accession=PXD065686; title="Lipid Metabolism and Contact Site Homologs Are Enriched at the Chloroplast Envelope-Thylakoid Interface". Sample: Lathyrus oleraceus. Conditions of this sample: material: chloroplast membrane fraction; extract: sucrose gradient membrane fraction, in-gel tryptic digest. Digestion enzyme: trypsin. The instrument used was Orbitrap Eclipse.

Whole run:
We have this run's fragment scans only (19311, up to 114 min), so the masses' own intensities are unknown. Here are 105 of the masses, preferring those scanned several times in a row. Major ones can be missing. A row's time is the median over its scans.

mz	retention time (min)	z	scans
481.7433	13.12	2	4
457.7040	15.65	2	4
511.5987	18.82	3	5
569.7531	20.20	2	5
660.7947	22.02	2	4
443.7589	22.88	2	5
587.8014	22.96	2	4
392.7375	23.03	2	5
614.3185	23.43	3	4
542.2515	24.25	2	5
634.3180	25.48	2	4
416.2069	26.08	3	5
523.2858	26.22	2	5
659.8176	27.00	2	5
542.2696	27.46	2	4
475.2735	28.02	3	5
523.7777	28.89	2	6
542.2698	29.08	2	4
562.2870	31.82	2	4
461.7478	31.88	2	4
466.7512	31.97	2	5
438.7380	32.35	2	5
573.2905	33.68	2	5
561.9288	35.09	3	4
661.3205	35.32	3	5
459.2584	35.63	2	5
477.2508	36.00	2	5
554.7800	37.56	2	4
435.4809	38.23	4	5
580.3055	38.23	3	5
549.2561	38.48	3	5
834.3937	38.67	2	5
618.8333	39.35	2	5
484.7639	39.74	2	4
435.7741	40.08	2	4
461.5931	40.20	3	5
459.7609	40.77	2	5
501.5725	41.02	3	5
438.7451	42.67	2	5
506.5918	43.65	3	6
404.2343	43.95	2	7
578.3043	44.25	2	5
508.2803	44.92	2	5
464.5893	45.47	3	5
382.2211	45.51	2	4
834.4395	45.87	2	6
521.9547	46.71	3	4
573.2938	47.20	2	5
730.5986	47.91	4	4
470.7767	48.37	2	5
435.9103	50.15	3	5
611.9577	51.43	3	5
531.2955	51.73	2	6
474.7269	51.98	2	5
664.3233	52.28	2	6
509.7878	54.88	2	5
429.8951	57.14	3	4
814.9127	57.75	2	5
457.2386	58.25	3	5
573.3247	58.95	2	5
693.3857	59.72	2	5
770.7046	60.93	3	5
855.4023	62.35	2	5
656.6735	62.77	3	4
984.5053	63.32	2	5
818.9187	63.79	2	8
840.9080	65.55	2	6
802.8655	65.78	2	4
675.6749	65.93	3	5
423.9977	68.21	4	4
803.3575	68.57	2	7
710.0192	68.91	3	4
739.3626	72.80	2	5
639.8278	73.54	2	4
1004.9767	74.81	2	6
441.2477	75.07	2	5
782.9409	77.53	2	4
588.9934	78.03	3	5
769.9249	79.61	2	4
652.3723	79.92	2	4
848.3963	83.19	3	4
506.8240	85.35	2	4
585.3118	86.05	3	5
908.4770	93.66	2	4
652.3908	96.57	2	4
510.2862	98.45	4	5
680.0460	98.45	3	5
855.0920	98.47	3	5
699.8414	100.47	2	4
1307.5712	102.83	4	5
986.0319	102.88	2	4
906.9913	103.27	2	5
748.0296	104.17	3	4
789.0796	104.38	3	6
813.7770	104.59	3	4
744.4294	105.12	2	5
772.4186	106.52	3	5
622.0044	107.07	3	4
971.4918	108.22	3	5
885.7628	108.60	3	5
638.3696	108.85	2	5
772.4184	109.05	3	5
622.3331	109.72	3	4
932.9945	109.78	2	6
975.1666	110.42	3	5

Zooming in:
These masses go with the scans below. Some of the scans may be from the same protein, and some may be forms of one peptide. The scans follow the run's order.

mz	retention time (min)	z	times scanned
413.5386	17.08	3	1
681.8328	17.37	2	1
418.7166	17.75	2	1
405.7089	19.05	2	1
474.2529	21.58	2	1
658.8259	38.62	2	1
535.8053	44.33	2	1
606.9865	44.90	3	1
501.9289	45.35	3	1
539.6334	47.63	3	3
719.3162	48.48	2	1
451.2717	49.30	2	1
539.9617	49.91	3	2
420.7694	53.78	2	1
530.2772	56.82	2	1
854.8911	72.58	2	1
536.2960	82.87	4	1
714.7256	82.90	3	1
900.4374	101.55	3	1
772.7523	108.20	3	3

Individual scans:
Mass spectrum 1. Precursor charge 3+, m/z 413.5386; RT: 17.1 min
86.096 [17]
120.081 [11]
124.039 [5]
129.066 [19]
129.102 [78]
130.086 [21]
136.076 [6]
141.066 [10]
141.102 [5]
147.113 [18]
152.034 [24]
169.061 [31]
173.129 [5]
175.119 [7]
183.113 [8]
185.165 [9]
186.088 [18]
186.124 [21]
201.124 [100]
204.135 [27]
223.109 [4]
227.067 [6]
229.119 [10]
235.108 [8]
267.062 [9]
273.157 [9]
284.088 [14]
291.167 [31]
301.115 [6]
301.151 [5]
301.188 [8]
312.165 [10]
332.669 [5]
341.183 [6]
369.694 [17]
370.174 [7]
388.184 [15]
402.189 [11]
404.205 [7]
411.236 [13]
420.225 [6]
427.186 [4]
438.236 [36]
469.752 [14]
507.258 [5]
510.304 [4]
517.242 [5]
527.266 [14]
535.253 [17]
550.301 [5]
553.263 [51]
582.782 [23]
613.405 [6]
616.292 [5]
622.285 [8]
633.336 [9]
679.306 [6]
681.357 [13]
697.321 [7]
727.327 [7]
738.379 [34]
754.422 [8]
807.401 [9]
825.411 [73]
What each peak is:
147.113  y1 +K
204.135  y2 +G
291.167  y3 +S
438.236  y4 +F
553.263  y5 +D
681.357  y6 +K
341.183  y6^2
738.379  y7 +G
369.694  y7^2
825.411  y8 +S
469.752  y9^2 +L
527.266  y10^2 +D
186.088  b2 +GQ
301.115  b3 +D
129.102  y1-18
130.086  y1-17
186.124  y2-18
273.157  y3-18
420.225  y4-18
535.253  y5-18
332.669  y6-17^2
807.401  y8-18
404.205  y8-18^2
582.782  y11-17^2
169.061  b2-17
284.088  b3-17
173.129  int LS-28
183.113  int LS-18
201.124  int LS
229.119  int DL
235.108  int FS
301.151  int GKD
388.184  int SGKD
86.096  immonium L/I
120.081  immonium F
Interpretation: GQDLSGKDFSGK
Confidence in the match: secure, 99%

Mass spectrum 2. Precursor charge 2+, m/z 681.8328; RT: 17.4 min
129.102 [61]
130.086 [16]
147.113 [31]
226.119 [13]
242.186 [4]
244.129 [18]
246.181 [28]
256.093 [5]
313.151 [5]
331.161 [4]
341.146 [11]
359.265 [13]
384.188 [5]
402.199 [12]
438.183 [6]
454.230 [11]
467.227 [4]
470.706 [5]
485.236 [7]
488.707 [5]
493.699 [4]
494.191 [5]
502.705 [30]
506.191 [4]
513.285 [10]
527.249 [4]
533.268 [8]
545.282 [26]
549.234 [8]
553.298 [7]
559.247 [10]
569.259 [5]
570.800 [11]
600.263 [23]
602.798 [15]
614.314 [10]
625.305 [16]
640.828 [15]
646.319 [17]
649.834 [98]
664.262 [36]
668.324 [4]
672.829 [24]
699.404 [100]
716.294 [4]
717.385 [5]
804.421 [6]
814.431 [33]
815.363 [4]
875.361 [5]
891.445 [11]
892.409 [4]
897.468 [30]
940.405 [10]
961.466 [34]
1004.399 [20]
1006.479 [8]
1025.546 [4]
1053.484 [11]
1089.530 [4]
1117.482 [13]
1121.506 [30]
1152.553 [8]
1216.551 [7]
What each peak is:
147.113  y1 +K
246.181  y2 +V
359.265  y3 +L
699.404  y6 +PNE
814.431  y7 +D
961.466  y8 +M[+15.9949]
545.282  y9^2 +K
602.798  y10^2 +D
646.319  y11^2 +S
402.199  b4
549.234  b5 +M[+15.9949]
664.262  b6 +D
875.361  b8 +PN
438.183  b8^2
1004.399  b9 +E
502.705  b9^2
1117.482  b10 +L
559.247  b10^2
1216.551  b11 +V
129.102  y1-18
130.086  y1-17
897.468  y8-64
513.285  y9-64^2
570.800  y10-64^2
614.314  y11-64^2
256.093  b3-18
384.188  b4-18
485.236  b5-64
940.405  b9-64
493.699  b9-18^2
494.191  b9-17^2
1053.484  b10-64
1152.553  b11-64
600.263  b11-17^2
649.834  precursor-64^2
672.829  precursor-18^2
244.129  int DK
313.151  int SDK-18
331.161  int SDK
341.146  int PNE
454.230  int PNEL
506.191  int DKM[+15.9949]D
553.298  int PNELV
Interpretation: ASDKM[+15.9949]DPNELVK
Confidence in the match: secure, 99%

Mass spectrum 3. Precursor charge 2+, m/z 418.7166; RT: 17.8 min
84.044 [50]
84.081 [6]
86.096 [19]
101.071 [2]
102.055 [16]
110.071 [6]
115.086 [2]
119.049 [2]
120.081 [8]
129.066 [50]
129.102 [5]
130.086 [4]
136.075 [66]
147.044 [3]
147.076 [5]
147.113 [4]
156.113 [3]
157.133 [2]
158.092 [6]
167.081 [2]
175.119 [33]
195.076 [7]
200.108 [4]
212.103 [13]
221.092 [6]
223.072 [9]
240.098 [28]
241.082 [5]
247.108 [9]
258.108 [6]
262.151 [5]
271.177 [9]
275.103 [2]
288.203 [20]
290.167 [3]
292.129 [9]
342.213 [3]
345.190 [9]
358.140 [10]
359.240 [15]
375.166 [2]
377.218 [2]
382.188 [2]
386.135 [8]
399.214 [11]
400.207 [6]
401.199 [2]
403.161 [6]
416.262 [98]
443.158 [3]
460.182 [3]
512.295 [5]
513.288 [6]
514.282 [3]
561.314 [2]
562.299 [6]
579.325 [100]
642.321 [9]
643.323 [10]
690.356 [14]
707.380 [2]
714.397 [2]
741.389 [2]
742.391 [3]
What each peak is:
175.119  y1 +R
288.203  y2 +L
359.240  y3 +A
416.262  y4 +G
579.325  y5 +Y
290.167  y5^2
707.380  y6 +Q
258.108  b2 +EQ
158.092  y1-17
271.177  y2-17
342.213  y3-17
562.299  y5-17
690.356  y6-17
240.098  b2-18
241.082  b2-17
403.161  b3-18
460.182  b4-18
102.055  a1
129.066  int GA
221.092  int YG
292.129  int QY
84.044  immonium E-18
86.096  immonium L/I
101.071  immonium Q
136.075  immonium Y
Interpretation: EQYGALR
Confidence in the match: secure, 99%

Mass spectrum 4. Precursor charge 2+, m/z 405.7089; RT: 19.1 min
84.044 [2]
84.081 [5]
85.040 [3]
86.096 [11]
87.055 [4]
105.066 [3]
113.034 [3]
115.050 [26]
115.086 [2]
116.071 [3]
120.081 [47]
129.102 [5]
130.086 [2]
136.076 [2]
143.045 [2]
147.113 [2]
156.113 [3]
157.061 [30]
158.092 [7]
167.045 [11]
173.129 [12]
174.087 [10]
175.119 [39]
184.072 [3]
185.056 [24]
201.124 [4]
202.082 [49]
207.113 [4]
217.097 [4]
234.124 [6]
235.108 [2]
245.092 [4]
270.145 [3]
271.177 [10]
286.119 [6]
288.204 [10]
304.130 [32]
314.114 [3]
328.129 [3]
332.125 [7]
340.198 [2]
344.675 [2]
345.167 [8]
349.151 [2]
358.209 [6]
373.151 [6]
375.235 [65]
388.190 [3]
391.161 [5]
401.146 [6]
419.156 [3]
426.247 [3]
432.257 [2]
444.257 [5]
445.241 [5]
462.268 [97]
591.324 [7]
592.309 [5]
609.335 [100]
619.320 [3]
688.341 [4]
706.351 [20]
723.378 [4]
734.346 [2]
What each peak is:
175.119  y1 +R
288.204  y2 +I
375.235  y3 +S
462.268  y4 +S
609.335  y5 +F
723.378  y6 +N
202.082  b2 +SN
349.151  b3 +F
158.092  y1-17
271.177  y2-17
358.209  y3-17
444.257  y4-18
445.241  y4-17
591.324  y5-18
592.309  y5-17
706.351  y6-17
184.072  b2-18
185.056  b2-17
332.125  b3-17
419.156  b4-17
174.087  a2
173.129  int SI-28
201.124  int SI
207.113  int FS-28
217.097  int FS-18
235.108  int FS
86.096  immonium L/I
87.055  immonium N
120.081  immonium F
Interpretation: SNFSSIR
Confidence in the match: secure, 99%

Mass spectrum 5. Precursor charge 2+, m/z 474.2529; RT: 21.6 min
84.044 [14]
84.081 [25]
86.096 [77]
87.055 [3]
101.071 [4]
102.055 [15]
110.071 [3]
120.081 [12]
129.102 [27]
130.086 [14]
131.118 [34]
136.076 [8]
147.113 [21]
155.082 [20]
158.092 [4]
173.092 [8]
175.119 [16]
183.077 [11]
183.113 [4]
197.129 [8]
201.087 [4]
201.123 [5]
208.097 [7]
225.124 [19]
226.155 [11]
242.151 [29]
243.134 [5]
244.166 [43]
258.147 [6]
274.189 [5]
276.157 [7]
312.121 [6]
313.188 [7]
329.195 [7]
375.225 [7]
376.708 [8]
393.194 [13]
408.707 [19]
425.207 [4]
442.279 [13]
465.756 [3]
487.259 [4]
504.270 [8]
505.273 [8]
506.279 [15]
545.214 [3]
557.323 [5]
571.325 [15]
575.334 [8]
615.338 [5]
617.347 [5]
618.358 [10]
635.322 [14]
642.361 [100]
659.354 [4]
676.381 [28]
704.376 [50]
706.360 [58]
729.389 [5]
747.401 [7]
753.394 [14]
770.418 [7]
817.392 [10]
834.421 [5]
What each peak is:
175.119  y1 +R
393.194  y3 +AM[+15.9949]
506.279  y4 +I
635.322  y5 +E
706.360  y6 +A
834.421  y7 +Q
242.151  b2 +LQ
313.188  b3 +A
158.092  y1-17
329.195  y3-64
442.279  y4-64
571.325  y5-64
642.361  y6-64
770.418  y7-64
817.392  y7-17
408.707  y7-18^2
225.124  b2-17
425.207  b4-17
84.044  immonium E-18
86.096  immonium L/I
101.071  immonium Q
102.055  immonium E
Interpretation: LQAEIAM[+15.9949]R
Confidence in the match: secure, 99%

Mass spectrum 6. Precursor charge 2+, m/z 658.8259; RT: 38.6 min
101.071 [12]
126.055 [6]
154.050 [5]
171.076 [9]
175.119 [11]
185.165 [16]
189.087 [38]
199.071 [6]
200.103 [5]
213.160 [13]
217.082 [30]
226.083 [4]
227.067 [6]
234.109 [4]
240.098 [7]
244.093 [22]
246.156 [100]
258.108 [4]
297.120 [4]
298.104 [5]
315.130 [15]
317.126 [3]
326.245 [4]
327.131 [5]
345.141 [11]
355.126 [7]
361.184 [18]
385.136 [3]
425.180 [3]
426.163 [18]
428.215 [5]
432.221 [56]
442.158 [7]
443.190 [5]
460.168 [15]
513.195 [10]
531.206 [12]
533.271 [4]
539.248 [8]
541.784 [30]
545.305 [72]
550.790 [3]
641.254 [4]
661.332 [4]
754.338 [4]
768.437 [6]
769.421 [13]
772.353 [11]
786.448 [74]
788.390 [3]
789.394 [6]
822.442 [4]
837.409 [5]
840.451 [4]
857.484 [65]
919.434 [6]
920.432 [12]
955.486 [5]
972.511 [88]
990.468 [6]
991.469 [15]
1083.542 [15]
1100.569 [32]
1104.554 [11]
What each peak is:
175.119  y1 +R
246.156  y2 +A
361.184  y3 +D
432.221  y4 +A
545.305  y5 +I
786.448  y7 +QL
857.484  y8 +A
972.511  y9 +D
1100.569  y10 +Q
550.790  y10^2
217.082  b2 +SE
345.141  b3 +Q
460.168  b4 +D
531.206  b5 +A
772.353  b7 +QL
768.437  y7-18
769.421  y7-17
840.451  y8-17
955.486  y9-17
1083.542  y10-17
541.784  y10-18^2
199.071  b2-18
327.131  b3-18
442.158  b4-18
513.195  b5-18
641.254  b6-18
754.338  b7-18
189.087  a2
200.103  int AQ
240.098  int EQ-18
244.093  int QD
258.108  int EQ
315.130  int QDA
428.215  int DAQL
443.190  int QDAQ
101.071  immonium Q
Interpretation: SEQDAQLIADAR
Confidence in the match: secure, 99%
Further peaks fit a co-eluting peptide: VLLAMQEQQQK/2 at m/z 658.36, with b2 213.160, b3 326.245, y6 788.390, y7 919.434, y8 990.468

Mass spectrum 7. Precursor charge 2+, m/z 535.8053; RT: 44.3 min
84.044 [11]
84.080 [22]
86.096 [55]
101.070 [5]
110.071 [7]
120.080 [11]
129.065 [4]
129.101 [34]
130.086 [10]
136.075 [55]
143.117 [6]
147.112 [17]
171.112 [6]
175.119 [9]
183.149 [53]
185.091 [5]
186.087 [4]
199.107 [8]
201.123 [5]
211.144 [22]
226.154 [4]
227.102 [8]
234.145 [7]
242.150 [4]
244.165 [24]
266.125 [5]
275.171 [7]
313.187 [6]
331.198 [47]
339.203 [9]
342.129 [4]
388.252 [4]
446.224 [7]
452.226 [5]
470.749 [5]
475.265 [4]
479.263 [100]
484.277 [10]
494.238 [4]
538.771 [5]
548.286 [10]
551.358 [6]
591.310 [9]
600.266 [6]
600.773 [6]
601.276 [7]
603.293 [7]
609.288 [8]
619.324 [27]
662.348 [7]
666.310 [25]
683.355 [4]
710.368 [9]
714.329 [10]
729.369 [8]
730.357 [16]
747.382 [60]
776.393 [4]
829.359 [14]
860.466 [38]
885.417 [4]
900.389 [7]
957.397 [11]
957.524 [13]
What each peak is:
147.112  y1 +K
275.171  y3 +GA
388.252  y4 +I
548.286  y5 +C[+57.0215]
619.324  y6 +A
747.382  y7 +Q
860.466  y8 +I
957.524  y9 +P
479.263  y9^2
211.144  b2 +IP
683.355  b6
129.101  y1-18
130.086  y1-17
201.123  y2-17
730.357  y7-17
470.749  y9-17^2
183.149  a2
129.065  int GA
143.117  int IG-28
171.112  int IG
242.150  int IQ
313.187  int IQA
339.203  int PIQ
84.044  immonium Q-17
84.080  immonium K-17
86.096  immonium L/I
101.070  immonium Q
Interpretation: IPIQAC[+57.0215]IGAK
Confidence in the match: secure, 99%

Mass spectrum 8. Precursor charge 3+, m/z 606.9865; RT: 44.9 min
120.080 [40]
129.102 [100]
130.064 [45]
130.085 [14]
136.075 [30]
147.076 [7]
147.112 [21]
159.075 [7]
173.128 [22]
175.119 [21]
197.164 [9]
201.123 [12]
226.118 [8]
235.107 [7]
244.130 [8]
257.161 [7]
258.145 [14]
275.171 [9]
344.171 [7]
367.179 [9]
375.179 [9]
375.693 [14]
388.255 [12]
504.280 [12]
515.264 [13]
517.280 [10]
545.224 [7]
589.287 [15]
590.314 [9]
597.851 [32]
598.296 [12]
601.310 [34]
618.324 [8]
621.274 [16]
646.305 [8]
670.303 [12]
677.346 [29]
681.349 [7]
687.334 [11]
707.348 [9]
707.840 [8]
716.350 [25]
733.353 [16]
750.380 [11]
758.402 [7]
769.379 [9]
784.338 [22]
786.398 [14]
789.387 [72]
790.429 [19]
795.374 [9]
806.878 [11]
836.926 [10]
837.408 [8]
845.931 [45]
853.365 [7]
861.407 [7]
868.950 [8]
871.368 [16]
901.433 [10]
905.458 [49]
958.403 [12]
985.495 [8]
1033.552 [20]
What each peak is:
147.112  y1 +K
275.171  y2 +Q
388.255  y3 +L
590.314  y5 +SD
677.346  y6 +S
790.429  y7 +L
905.458  y8 +D
1033.552  y9 +K
517.280  y9^2
681.349  y12^2 +DNV
789.387  y14^2 +SE
845.931  y15^2 +L
687.334  b6
344.171  b6^2
786.398  b7 +V
515.264  b9^2 +KD
716.350  b13^2
836.926  b15^2 +LQ
129.102  y1-18
130.085  y1-17
257.161  y2-18
258.145  y2-17
837.408  y15-17^2
670.303  b6-17
769.379  b7-17
707.348  b13-18^2
707.840  b13-17^2
758.402  a7
601.310  precursor-17^3
173.128  int LS-28
201.123  int LS
244.130  int KD
Interpretation: KLSEDNVKDLSSDLQK
Confidence in the match: secure, 99%

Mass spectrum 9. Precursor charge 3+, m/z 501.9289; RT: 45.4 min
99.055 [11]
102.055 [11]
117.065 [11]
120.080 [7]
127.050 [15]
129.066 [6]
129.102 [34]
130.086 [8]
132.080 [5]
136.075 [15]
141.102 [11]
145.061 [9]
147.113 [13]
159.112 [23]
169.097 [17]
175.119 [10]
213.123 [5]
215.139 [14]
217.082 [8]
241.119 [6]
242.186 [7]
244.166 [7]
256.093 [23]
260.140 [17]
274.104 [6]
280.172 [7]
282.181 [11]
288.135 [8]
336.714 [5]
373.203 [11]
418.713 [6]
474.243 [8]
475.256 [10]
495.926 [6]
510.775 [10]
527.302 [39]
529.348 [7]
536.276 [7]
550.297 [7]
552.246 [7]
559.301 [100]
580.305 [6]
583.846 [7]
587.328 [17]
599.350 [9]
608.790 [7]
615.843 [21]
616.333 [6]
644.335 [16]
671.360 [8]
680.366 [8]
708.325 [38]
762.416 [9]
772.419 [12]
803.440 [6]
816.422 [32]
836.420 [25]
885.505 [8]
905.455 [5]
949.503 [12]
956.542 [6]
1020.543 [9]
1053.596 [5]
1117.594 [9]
What each peak is:
147.113  y1 +K
536.276  y4 +EM[+15.9949]L
708.325  y6 +GD
836.420  y7 +K
418.713  y7^2
949.503  y8 +L
475.256  y8^2
1020.543  y9 +A
510.775  y9^2
1117.594  y10 +P
559.301  y10^2
615.843  y11^2 +L
680.366  y12^2 +E
145.061  b2 +GS
274.104  b3 +E
129.102  y1-18
130.086  y1-17
242.186  y2-18
772.419  y7-64
885.505  y8-64
956.542  y9-64
1053.596  y10-64
527.302  y10-64^2
550.297  y10-18^2
583.846  y11-64^2
671.360  y12-18^2
127.050  b2-18
256.093  b3-18
117.065  a2
495.926  precursor-18^3
141.102  int PA-28
169.097  int PA
217.082  int SE
282.181  int LPA
102.055  immonium E
Interpretation: GSELPALKGDEM[+15.9949]LK
Confidence in the match: secure, 99%

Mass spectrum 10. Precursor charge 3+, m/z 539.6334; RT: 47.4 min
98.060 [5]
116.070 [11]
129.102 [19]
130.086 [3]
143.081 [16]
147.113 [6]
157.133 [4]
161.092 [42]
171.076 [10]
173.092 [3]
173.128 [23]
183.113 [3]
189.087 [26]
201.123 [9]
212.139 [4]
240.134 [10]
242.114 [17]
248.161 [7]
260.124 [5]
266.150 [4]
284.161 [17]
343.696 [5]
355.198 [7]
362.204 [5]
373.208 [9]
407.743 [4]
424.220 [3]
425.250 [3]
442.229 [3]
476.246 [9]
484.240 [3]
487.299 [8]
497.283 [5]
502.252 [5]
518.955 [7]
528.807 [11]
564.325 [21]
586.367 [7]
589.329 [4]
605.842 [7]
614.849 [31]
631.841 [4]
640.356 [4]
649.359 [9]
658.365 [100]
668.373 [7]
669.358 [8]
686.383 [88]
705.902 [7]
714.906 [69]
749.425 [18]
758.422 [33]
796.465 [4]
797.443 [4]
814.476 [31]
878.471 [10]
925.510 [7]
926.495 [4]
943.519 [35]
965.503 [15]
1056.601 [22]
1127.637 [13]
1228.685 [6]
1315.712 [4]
What each peak is:
147.113  y1 +K
248.161  y2 +T
362.204  y3 +N
476.246  y4 +N
589.329  y5 +L
686.383  y6 +P
343.696  y6^2
814.476  y7 +K
407.743  y7^2
943.519  y8 +E
1056.601  y9 +L
528.807  y9^2
1127.637  y10 +A
564.325  y10^2
1228.685  y11 +T
614.849  y11^2
1315.712  y12 +S
658.365  y12^2
714.906  y13^2 +L
758.422  y14^2 +S
189.087  b2 +TS
129.102  y1-18
130.086  y1-17
116.070  y2-17^2
173.092  y3-17^2
668.373  y6-18
669.358  y6-17
796.465  y7-18
797.443  y7-17
925.510  y8-18
926.495  y8-17
605.842  y11-18^2
649.359  y12-18^2
705.902  y13-18^2
749.425  y14-18^2
171.076  b2-18
284.161  b3-18
161.092  a2
242.114  int STA-18
260.124  int STA
355.198  int EKP
373.208  int LSTA
Interpretation: TSLSTALEKPLNNTK
Confidence in the match: secure, 99%
Further peaks fit a co-eluting peptide: ISEYVAQLR/2 at m/z 539.80, with b2 201.123, y4 487.299, y5 586.367, y7 878.471, y8 965.503

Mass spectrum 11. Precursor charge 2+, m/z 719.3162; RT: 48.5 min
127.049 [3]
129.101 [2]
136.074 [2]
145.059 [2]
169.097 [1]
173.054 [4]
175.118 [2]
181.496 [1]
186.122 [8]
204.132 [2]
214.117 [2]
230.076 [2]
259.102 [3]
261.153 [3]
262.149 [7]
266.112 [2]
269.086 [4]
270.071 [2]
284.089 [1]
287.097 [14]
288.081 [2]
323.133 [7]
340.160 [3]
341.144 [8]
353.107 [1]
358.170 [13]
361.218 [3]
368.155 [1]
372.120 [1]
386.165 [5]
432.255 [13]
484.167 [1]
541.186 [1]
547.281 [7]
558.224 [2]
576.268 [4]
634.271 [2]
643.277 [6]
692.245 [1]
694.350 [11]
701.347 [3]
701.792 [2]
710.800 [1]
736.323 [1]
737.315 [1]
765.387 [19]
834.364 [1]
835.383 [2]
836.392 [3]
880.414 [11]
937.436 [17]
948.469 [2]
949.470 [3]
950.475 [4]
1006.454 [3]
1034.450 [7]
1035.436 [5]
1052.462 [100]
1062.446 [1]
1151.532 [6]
What each peak is:
175.118  y1 +R
262.149  y2 +S
361.218  y3 +V
432.255  y4 +A
547.281  y5 +D
694.350  y6 +F
765.387  y7 +A
880.414  y8 +D
937.436  y9 +G
1052.462  y10 +N[+0.9840]
1151.532  y11 +V
576.268  y11^2
173.054  b2 +GD
287.097  b3 +N
386.165  b4 +V
1034.450  y10-18
1035.436  y10-17
269.086  b3-18
270.071  b3-17
368.155  b4-18
484.167  b5-17
541.186  b6-17
145.059  a2
259.102  a3
358.170  a4
710.800  precursor-17^2
186.122  int NV-28
214.117  int NV
230.076  int DN
288.081  int N[+0.9840]GD
Interpretation: GDNVN[+0.9840]GDAFDAVSR
Confidence in the match: secure, 99%

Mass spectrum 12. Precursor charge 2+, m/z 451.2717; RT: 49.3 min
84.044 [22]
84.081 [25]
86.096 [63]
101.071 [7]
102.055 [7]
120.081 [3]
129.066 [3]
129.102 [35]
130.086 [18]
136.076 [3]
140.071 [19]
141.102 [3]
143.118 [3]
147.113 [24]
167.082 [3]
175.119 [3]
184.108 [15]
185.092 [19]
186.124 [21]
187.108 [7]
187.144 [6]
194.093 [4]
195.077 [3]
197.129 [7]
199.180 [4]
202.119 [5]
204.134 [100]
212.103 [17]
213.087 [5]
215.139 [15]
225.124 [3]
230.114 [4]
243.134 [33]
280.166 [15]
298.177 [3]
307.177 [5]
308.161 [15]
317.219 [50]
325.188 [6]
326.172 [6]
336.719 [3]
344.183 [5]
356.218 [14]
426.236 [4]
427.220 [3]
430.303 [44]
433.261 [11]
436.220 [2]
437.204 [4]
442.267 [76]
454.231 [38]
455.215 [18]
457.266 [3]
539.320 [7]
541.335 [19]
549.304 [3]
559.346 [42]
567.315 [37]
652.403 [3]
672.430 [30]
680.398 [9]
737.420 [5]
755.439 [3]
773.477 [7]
What each peak is:
147.113  y1 +K
204.134  y2 +G
317.219  y3 +L
430.303  y4 +L
559.346  y5 +E
672.430  y6 +L
336.719  y6^2
773.477  y7 +T
230.114  b2 +QT
129.102  y1-18
130.086  y1-17
186.124  y2-18
187.108  y2-17
541.335  y5-18
212.103  b2-18
213.087  b2-17
325.188  b3-18
326.172  b3-17
454.231  b4-18
455.215  b4-17
567.315  b5-18
680.398  b6-18
737.420  b7-18
101.071  a1
202.119  a2
442.267  precursor-18^2
187.144  int TL-28
197.129  int TL-18
215.139  int TL
225.124  int LE-18
243.134  int LE
344.183  int TLE
356.218  int LEL
457.266  int TLEL
84.044  immonium E-18
84.081  immonium K-17
86.096  immonium L/I
102.055  immonium E
Interpretation: QTLELLGK
Confidence in the match: secure, 99%

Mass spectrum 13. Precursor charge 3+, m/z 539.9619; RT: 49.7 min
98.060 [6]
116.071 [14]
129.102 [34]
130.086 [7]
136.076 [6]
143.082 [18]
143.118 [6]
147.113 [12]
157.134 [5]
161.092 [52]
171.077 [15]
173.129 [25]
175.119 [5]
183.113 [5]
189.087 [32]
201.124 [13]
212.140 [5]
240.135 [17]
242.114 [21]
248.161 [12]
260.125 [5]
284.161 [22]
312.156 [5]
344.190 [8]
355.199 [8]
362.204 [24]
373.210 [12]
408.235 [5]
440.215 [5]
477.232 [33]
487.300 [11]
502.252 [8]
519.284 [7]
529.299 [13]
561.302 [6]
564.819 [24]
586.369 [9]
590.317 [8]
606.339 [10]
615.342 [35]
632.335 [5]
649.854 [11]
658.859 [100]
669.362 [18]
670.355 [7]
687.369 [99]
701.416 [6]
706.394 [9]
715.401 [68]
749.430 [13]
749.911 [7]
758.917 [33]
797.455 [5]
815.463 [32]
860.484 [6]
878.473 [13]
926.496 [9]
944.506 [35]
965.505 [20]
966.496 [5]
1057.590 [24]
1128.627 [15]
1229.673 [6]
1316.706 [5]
Relative to scan 10, the neutral mass is about 0.99 Da heavier. Shared peaks include that scan's b2, y1, y2 and y3. Shifted by that mass, divided by the ion's charge: that scan's y4 to 477.232, y5 to 590.317, y6 to 687.369, y6^2 to 344.190, y7 to 815.463.
What each peak is:
147.113  y1 +K
248.161  y2 +T
362.204  y3 +N
477.232  y4 +N[+0.9840]
590.317  y5 +L
687.369  y6 +P
344.190  y6^2
815.463  y7 +K
408.235  y7^2
944.506  y8 +E
1057.590  y9 +L
529.299  y9^2
1128.627  y10 +A
564.819  y10^2
1229.673  y11 +T
615.342  y11^2
1316.706  y12 +S
658.859  y12^2
715.401  y13^2 +L
758.917  y14^2 +S
189.087  b2 +TS
129.102  y1-18
130.086  y1-17
116.071  y2-17^2
669.362  y6-18
797.455  y7-18
926.496  y8-18
606.339  y11-18^2
649.854  y12-18^2
706.394  y13-18^2
749.911  y14-18^2
171.077  b2-18
284.161  b3-18
161.092  a2
173.129  int SL-28
183.113  int SL-18
201.124  int SL
242.114  int STA-18
260.125  int STA
355.199  int EKP
373.210  int LSTA
440.215  int PLN[+0.9840]N
Interpretation: TSLSTALEKPLN[+0.9840]NTK
Confidence in the match: probable, 95%

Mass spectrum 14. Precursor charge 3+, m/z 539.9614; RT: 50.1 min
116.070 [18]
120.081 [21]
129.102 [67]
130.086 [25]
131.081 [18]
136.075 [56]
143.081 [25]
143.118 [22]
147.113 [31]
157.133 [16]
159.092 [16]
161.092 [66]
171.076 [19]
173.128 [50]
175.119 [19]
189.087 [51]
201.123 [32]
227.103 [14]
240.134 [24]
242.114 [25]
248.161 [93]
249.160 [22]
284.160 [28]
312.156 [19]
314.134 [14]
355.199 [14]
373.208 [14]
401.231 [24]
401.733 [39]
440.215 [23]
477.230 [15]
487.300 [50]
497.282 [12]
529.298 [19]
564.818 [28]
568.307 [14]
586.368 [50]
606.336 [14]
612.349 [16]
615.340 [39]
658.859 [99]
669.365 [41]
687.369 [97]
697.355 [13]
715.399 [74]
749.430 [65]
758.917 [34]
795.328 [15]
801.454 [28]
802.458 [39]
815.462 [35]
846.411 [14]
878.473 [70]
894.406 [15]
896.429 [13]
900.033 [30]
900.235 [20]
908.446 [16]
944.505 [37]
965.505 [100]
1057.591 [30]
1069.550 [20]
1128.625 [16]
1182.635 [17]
Same precursor as scan 13 and at about the same time. A modification may sit on another residue here, which would move the fragments between the two sites. The peaks in common include scan 13's y9, y9^2, y10, y10^2, y11^2, y12^2, y13^2 and y14^2.
What each peak is:
147.113  y1 +K
248.161  y2 +T
477.230  y4 +NN[+0.9840]
687.369  y6 +PL
815.462  y7 +K
944.505  y8 +E
1057.591  y9 +L
529.298  y9^2
1128.625  y10 +A
564.818  y10^2
615.340  y11^2 +T
658.859  y12^2 +S
715.399  y13^2 +L
758.917  y14^2 +S
189.087  b2 +TS
129.102  y1-18
130.086  y1-17
116.070  y2-17^2
606.336  y11-18^2
171.076  b2-18
284.160  b3-18
161.092  a2
173.128  int SL-28
201.123  int SL
355.199  int EKP
373.208  int LSTA
440.215  int PLNN[+0.9840]
Interpretation: TSLSTALEKPLNN[+0.9840]TK
Confidence in the match: favoured, 80%
Other contenders: TSLSTALEKPLN[+0.9840]NTK - outside chance, 20%
The fragments leave the site open.

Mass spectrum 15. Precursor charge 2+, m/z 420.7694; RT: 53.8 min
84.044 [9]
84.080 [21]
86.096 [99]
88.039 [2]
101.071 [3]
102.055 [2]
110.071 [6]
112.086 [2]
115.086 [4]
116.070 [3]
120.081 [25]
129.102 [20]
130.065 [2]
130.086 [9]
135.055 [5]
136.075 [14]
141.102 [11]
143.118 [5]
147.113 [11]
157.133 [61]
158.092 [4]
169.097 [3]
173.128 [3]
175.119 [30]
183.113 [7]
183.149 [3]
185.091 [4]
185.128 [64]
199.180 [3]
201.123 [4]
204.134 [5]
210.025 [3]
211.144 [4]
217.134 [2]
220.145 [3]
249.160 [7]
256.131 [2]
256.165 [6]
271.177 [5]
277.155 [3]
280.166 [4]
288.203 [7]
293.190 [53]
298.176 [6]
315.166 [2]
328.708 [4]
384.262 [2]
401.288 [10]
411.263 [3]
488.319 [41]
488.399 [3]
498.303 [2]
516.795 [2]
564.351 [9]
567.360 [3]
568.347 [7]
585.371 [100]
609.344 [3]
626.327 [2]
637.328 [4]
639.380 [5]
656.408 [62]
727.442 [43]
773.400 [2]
What each peak is:
175.119  y1 +R
288.203  y2 +L
401.288  y3 +L
488.319  y4 +S
585.371  y5 +P
293.190  y5^2
656.408  y6 +A
328.708  y6^2
727.442  y7 +A
185.128  b2 +LA
256.165  b3 +A
158.092  y1-17
271.177  y2-17
384.262  y3-17
567.360  y5-18
568.347  y5-17
639.380  y6-17
157.133  a2
141.102  int AP-28
169.097  int AP
173.128  int SL-28
183.113  int SL-18
185.091  int PS
201.123  int SL
256.131  int APS
280.166  int PSL-18
298.176  int PSL
411.263  int PSLL
86.096  immonium L/I
112.086  immonium R-17
Interpretation: LAAPSLLR
Confidence in the match: secure, 99%

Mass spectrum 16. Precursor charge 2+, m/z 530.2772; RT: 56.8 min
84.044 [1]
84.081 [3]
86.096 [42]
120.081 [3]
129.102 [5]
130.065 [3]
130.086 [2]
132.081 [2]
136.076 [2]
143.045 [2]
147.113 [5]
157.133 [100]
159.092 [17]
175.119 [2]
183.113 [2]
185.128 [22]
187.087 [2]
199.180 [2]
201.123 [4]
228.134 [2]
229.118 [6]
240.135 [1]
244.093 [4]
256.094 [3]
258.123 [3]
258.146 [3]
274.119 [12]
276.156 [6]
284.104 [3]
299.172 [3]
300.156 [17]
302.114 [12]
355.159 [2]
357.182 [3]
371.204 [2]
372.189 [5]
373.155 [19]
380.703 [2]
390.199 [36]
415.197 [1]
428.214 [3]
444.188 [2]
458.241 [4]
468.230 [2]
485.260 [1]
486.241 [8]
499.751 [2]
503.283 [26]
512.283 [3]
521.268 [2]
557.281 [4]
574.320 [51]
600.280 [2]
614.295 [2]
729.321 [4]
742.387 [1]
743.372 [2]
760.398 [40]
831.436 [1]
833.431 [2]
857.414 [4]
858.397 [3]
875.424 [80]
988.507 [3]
What each peak is:
147.113  y1 +K
276.156  y2 +E
390.199  y3 +N
503.283  y4 +I
574.320  y5 +A
760.398  y6 +W
380.703  y6^2
875.424  y7 +D
988.507  y8 +L
185.128  b2 +AL
300.156  b3 +D
129.102  y1-18
130.086  y1-17
258.146  y2-18
372.189  y3-18
742.387  y6-18
743.372  y6-17
857.414  y7-18
858.397  y7-17
157.133  a2
521.268  precursor-18^2
201.123  int LD-28
228.134  int IN
229.118  int LD
244.093  int NE
258.123  int WA
274.119  int DW-28
299.172  int AIN
302.114  int DW
415.197  int LDW
428.214  int AINE
84.044  immonium E-18
84.081  immonium K-17
86.096  immonium L/I
159.092  immonium W
Interpretation: ALDWAINEK
Confidence in the match: secure, 99%

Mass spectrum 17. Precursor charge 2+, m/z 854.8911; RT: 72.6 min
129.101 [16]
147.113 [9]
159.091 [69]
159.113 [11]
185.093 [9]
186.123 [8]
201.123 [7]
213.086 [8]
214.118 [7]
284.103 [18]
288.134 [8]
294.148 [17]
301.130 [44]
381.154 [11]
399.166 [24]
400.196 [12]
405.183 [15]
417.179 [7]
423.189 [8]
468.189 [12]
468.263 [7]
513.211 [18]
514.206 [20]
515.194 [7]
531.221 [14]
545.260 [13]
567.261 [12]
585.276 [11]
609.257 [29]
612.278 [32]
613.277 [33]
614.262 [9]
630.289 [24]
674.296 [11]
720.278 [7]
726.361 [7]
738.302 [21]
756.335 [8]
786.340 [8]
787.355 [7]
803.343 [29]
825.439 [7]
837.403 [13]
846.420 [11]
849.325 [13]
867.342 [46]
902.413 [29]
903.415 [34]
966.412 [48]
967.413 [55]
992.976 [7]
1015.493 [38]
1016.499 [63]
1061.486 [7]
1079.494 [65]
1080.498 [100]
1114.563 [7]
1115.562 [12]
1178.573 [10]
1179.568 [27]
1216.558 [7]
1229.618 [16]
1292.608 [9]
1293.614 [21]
What each peak is:
147.113  y1 +K
294.148  y2 +M[+15.9949]
423.189  y3 +E
609.257  y5 +GE
738.302  y6 +E
867.342  y7 +E
966.412  y8 +V
1079.494  y9 +L
1178.573  y10 +V
1292.608  y11 +N
417.179  b3 +ETW
531.221  b4 +N
630.289  b5 +V
129.101  y1-18
405.183  y3-18
545.260  y5-64
674.296  y6-64
803.343  y7-64
849.325  y7-18
902.413  y8-64
1015.493  y9-64
1061.486  y9-18
1114.563  y10-64
213.086  b2-18
399.166  b3-18
513.211  b4-18
612.278  b5-18
400.196  int WNV
159.091  immonium W
967.413  y8 iso1
Interpretation: ETWNVLVEEGEEM[+15.9949]K
Confidence in the match: secure, 99%

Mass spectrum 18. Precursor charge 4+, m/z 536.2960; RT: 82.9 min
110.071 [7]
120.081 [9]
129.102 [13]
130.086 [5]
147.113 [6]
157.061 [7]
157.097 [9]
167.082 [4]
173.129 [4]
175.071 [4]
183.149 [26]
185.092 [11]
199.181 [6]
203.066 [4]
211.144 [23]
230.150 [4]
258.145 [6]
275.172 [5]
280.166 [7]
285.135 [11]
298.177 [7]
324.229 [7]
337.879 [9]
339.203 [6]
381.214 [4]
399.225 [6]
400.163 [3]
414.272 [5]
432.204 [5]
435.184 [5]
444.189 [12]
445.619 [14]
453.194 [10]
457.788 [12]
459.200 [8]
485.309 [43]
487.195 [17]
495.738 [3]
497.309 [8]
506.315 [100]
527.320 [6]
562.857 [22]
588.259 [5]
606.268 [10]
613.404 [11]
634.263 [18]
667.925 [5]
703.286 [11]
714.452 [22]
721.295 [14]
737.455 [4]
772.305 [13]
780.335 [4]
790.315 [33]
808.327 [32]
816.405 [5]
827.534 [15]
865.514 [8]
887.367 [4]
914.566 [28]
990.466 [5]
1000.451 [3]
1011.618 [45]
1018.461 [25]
What each peak is:
147.113  y1 +K
275.172  y2 +Q
485.309  y4 +PL
613.404  y5 +K
714.452  y6 +T
827.534  y7 +L
414.272  y7^2
914.566  y8 +S
457.788  y8^2
1011.618  y9 +P
506.315  y9^2
337.879  y9^3
562.857  y10^2 +I
667.925  y12^2 +PI
445.619  y12^3
203.066  b2 +SD
487.195  b4 +FH
634.263  b5 +F
721.295  b6 +S
808.327  b7 +S
453.194  b8^2 +P
1018.461  b9 +I
129.102  y1-18
130.086  y1-17
258.145  y2-17
497.309  y9-18^2
703.286  b6-18
790.315  b7-18
887.367  b8-18
444.189  b8-18^2
1000.451  b9-18
175.071  a2
459.200  a4
606.268  a5
780.335  a7
990.466  a9
157.097  int SP-28
167.082  int SP-18
183.149  int PI-28
185.092  int SP
211.144  int PI
230.150  int TK
280.166  int SPI-18
285.135  int FH
298.177  int SPI
324.229  int PII
339.203  int PLQ
399.225  int PSLT
400.163  int DFH
432.204  int FHF
527.320  int PSLTK
110.071  immonium H
120.081  immonium F
Interpretation: SDFHFSSPIIPSLTKPLQK
Confidence in the match: secure, 99%

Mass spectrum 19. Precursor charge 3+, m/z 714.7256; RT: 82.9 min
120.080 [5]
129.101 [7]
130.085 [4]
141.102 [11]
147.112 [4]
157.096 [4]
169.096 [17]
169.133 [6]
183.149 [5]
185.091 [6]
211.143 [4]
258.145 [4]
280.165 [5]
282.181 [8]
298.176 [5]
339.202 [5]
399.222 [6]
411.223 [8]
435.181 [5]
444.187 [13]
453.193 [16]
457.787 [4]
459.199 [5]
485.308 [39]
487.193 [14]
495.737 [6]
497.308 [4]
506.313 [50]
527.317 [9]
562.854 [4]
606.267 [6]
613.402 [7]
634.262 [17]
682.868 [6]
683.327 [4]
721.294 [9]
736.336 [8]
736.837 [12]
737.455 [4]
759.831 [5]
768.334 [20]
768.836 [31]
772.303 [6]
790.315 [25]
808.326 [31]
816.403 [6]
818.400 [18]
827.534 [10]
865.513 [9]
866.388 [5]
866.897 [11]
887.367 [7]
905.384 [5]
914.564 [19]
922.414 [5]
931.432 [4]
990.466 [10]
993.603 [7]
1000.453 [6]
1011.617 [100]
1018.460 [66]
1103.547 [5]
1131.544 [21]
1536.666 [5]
Same neutral mass as scan 18, in a different charge state and at about the same time. Shared peaks include that scan's y4, y5, y7, y8, y8^2, y9, y9^2 and y10^2.
What each peak is:
147.112  y1 +K
485.308  y4 +PLQ
613.402  y5 +K
827.534  y7 +LT
914.564  y8 +S
457.787  y8^2
1011.617  y9 +P
506.313  y9^2
562.854  y10^2 +I
487.193  b4
634.262  b5 +F
721.294  b6 +S
808.326  b7 +S
905.384  b8 +P
453.193  b8^2
1018.460  b9 +I
1131.544  b10 +I
129.101  y1-18
130.085  y1-17
258.145  y2-17
993.603  y9-18
497.308  y9-18^2
790.315  b7-18
887.367  b8-18
444.187  b8-18^2
1000.453  b9-18
459.199  a4
606.267  a5
990.466  a9
1103.547  a10
157.096  int SP-28
183.149  int PI-28
185.091  int SP
211.143  int PI
280.165  int SPI-18
298.176  int SPI
339.202  int PLQ
399.222  int PSLT
527.317  int PSLTK
120.080  immonium F
Interpretation: SDFHFSSPIIPSLTKPLQK
Confidence in the match: secure, 99%

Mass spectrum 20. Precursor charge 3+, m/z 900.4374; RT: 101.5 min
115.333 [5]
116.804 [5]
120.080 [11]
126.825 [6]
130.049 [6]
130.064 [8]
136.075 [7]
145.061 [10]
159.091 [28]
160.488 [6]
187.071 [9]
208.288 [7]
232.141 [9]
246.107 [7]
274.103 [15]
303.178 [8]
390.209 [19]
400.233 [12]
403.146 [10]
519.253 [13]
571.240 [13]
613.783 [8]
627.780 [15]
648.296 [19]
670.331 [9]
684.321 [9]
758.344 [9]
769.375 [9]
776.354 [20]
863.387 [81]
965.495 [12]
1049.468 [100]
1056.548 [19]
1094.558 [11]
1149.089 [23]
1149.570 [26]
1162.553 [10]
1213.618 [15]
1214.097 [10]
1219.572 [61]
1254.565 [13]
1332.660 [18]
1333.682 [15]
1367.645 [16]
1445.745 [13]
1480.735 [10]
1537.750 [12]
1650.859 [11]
What each peak is:
232.141  y2 +GR
303.178  y3 +A
390.209  y4 +S
519.253  y5 +E
648.296  y6 +E
776.354  y7 +Q
863.387  y8 +S
1049.468  y9 +W
1162.553  y10 +I
1219.572  y11 +G
1332.660  y12 +I
1445.745  y13 +L
1149.089  y21^2
1213.618  y22^2 +E
145.061  b2 +SG
274.103  b3 +E
403.146  b4 +E
571.240  b11^2
1254.565  b12 +L
627.780  b12^2
1367.645  b13 +L
684.321  b13^2
1480.735  b14 +I
1537.750  b15 +G
769.375  b15^2
1650.859  b16 +I
758.344  y7-18
246.107  a3
187.071  int GE
159.091  immonium W
Interpretation: SGEEGETNVTHLLIGIWSQEESAGR
Confidence in the match: secure, 99%

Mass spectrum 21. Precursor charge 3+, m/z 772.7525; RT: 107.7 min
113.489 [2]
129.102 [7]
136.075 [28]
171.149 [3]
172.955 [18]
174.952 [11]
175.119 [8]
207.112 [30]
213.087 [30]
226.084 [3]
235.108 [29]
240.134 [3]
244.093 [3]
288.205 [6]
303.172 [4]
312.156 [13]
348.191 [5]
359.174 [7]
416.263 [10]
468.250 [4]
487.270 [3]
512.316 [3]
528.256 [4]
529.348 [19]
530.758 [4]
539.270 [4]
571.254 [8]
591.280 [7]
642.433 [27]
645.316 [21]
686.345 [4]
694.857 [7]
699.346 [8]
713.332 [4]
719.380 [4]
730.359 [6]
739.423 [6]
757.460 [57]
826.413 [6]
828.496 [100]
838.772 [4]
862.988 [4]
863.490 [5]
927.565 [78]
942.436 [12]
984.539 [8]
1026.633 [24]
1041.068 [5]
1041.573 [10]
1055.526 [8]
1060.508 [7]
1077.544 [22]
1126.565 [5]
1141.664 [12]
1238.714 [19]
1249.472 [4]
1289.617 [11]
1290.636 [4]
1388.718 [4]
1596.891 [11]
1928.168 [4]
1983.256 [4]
What each peak is: none
Interpretation: unknown
Seems to contain ions of: YALNEKPFNPDVVADLIQLR/3 at m/z 772.42, with y1 175.119, b2 235.108, y2 288.205, b3 348.191, y3 416.263, y4 529.348, b5 591.280, y5 642.433, y6 757.460, y7 828.496, y8 927.565, y9 1026.633, b9 1077.544, y10 1141.664, y11 1238.714, b11 1289.617

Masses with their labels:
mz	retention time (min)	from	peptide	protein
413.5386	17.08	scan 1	GQDLSGKDFSGK	Thylakoid lumenal 15 kDa protein 1, chloroplastic (A0A9D4WT81)
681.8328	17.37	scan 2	ASDKM[+15.9949]DPNELVK	Phospho-2-dehydro-3-deoxyheptonate aldolase (A0A9D5BRX0)
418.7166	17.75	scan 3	EQYGALR	GATA-type transcription activator N-terminal domain-containing protein (A0A9D4WP18)
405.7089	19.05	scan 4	SNFSSIR	Ribosome-recycling factor, chloroplastic (A0A9D4W348)
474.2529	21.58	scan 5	LQAEIAM[+15.9949]R	D-glycerate 3-kinase, chloroplastic (A0A9D4X5U6)
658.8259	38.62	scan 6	SEQDAQLIADAR	GATA-type transcription activator N-terminal domain-containing protein (A0A9D4WP18)
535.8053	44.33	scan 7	IPIQAC[+57.0215]IGAK	Translation factor GUF1 homolog, chloroplastic (A0A9D4WN80)
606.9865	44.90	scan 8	KLSEDNVKDLSSDLQK	Ribosome-recycling factor, chloroplastic (A0A9D4W348)
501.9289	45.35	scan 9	GSELPALKGDEM[+15.9949]LK	ATP synthase 24 kDa subunit, mitochondrial (A0A9D4VI41)
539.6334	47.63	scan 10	TSLSTALEKPLNNTK	DUF1995 domain-containing protein (A0A9D4X4Q5)
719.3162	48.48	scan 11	GDNVN[+0.9840]GDAFDAVSR	Phospho-2-dehydro-3-deoxyheptonate aldolase (A0A9D5BRX0)
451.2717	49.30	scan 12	QTLELLGK	Clp R domain-containing protein (A0A9D5BJT6)
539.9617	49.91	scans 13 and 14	TSLSTALEKPLN[+0.9840]NTK	DUF1995 domain-containing protein (A0A9D4X4Q5)
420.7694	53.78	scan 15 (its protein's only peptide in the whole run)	LAAPSLLR	P-loop containing nucleoside triphosphate hydrolases superfamily protein (A0A9D4YDN3) (rests on one peptide)
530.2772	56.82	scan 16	ALDWAINEK	Clp R domain-containing protein (A0A9D5BJT6)
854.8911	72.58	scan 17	ETWNVLVEEGEEM[+15.9949]K	DUF1995 domain-containing protein (A0A9D4X4Q5)
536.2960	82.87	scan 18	SDFHFSSPIIPSLTKPLQK	Clp R domain-containing protein (A0A9D5BJT6)
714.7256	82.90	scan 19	SDFHFSSPIIPSLTKPLQK	Clp R domain-containing protein (A0A9D5BJT6)
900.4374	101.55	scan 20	SGEEGETNVTHLLIGIWSQEESAGR	Clp R domain-containing protein (A0A9D5BJT6)
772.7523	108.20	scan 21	no label	-

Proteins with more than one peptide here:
- Scans 2 and 11: 2 peptides of Phospho-2-dehydro-3-deoxyheptonate aldolase (KIW84_015708, A0A9D5BRX0). These scans cover residues 180-193 and 337-348 of its 507 residues.
- Scans 3 and 6: 2 peptides of GATA-type transcription activator N-terminal domain-containing protein (KIW84_052150, A0A9D4WP18). These scans cover residues 69-80 and 92-98 of its 172 residues.
- Scans 4 and 8: 2 peptides of Ribosome-recycling factor, chloroplastic (KIW84_061683, A0A9D4W348). These scans cover residues 104-110 and 229-244 of its 267 residues.
- Scans 10, 13, 14 and 17: 2 peptides of DUF1995 domain-containing protein (KIW84_057013, A0A9D4X4Q5). These scans cover residues 89-103 and 285-298 of its 344 residues.
- Scans 12, 16, 18, 19 and 20: 4 peptides of Clp R domain-containing protein (KIW84_013161, A0A9D5BJT6). These scans cover residues 154-189 and 192-216 of its 249 residues.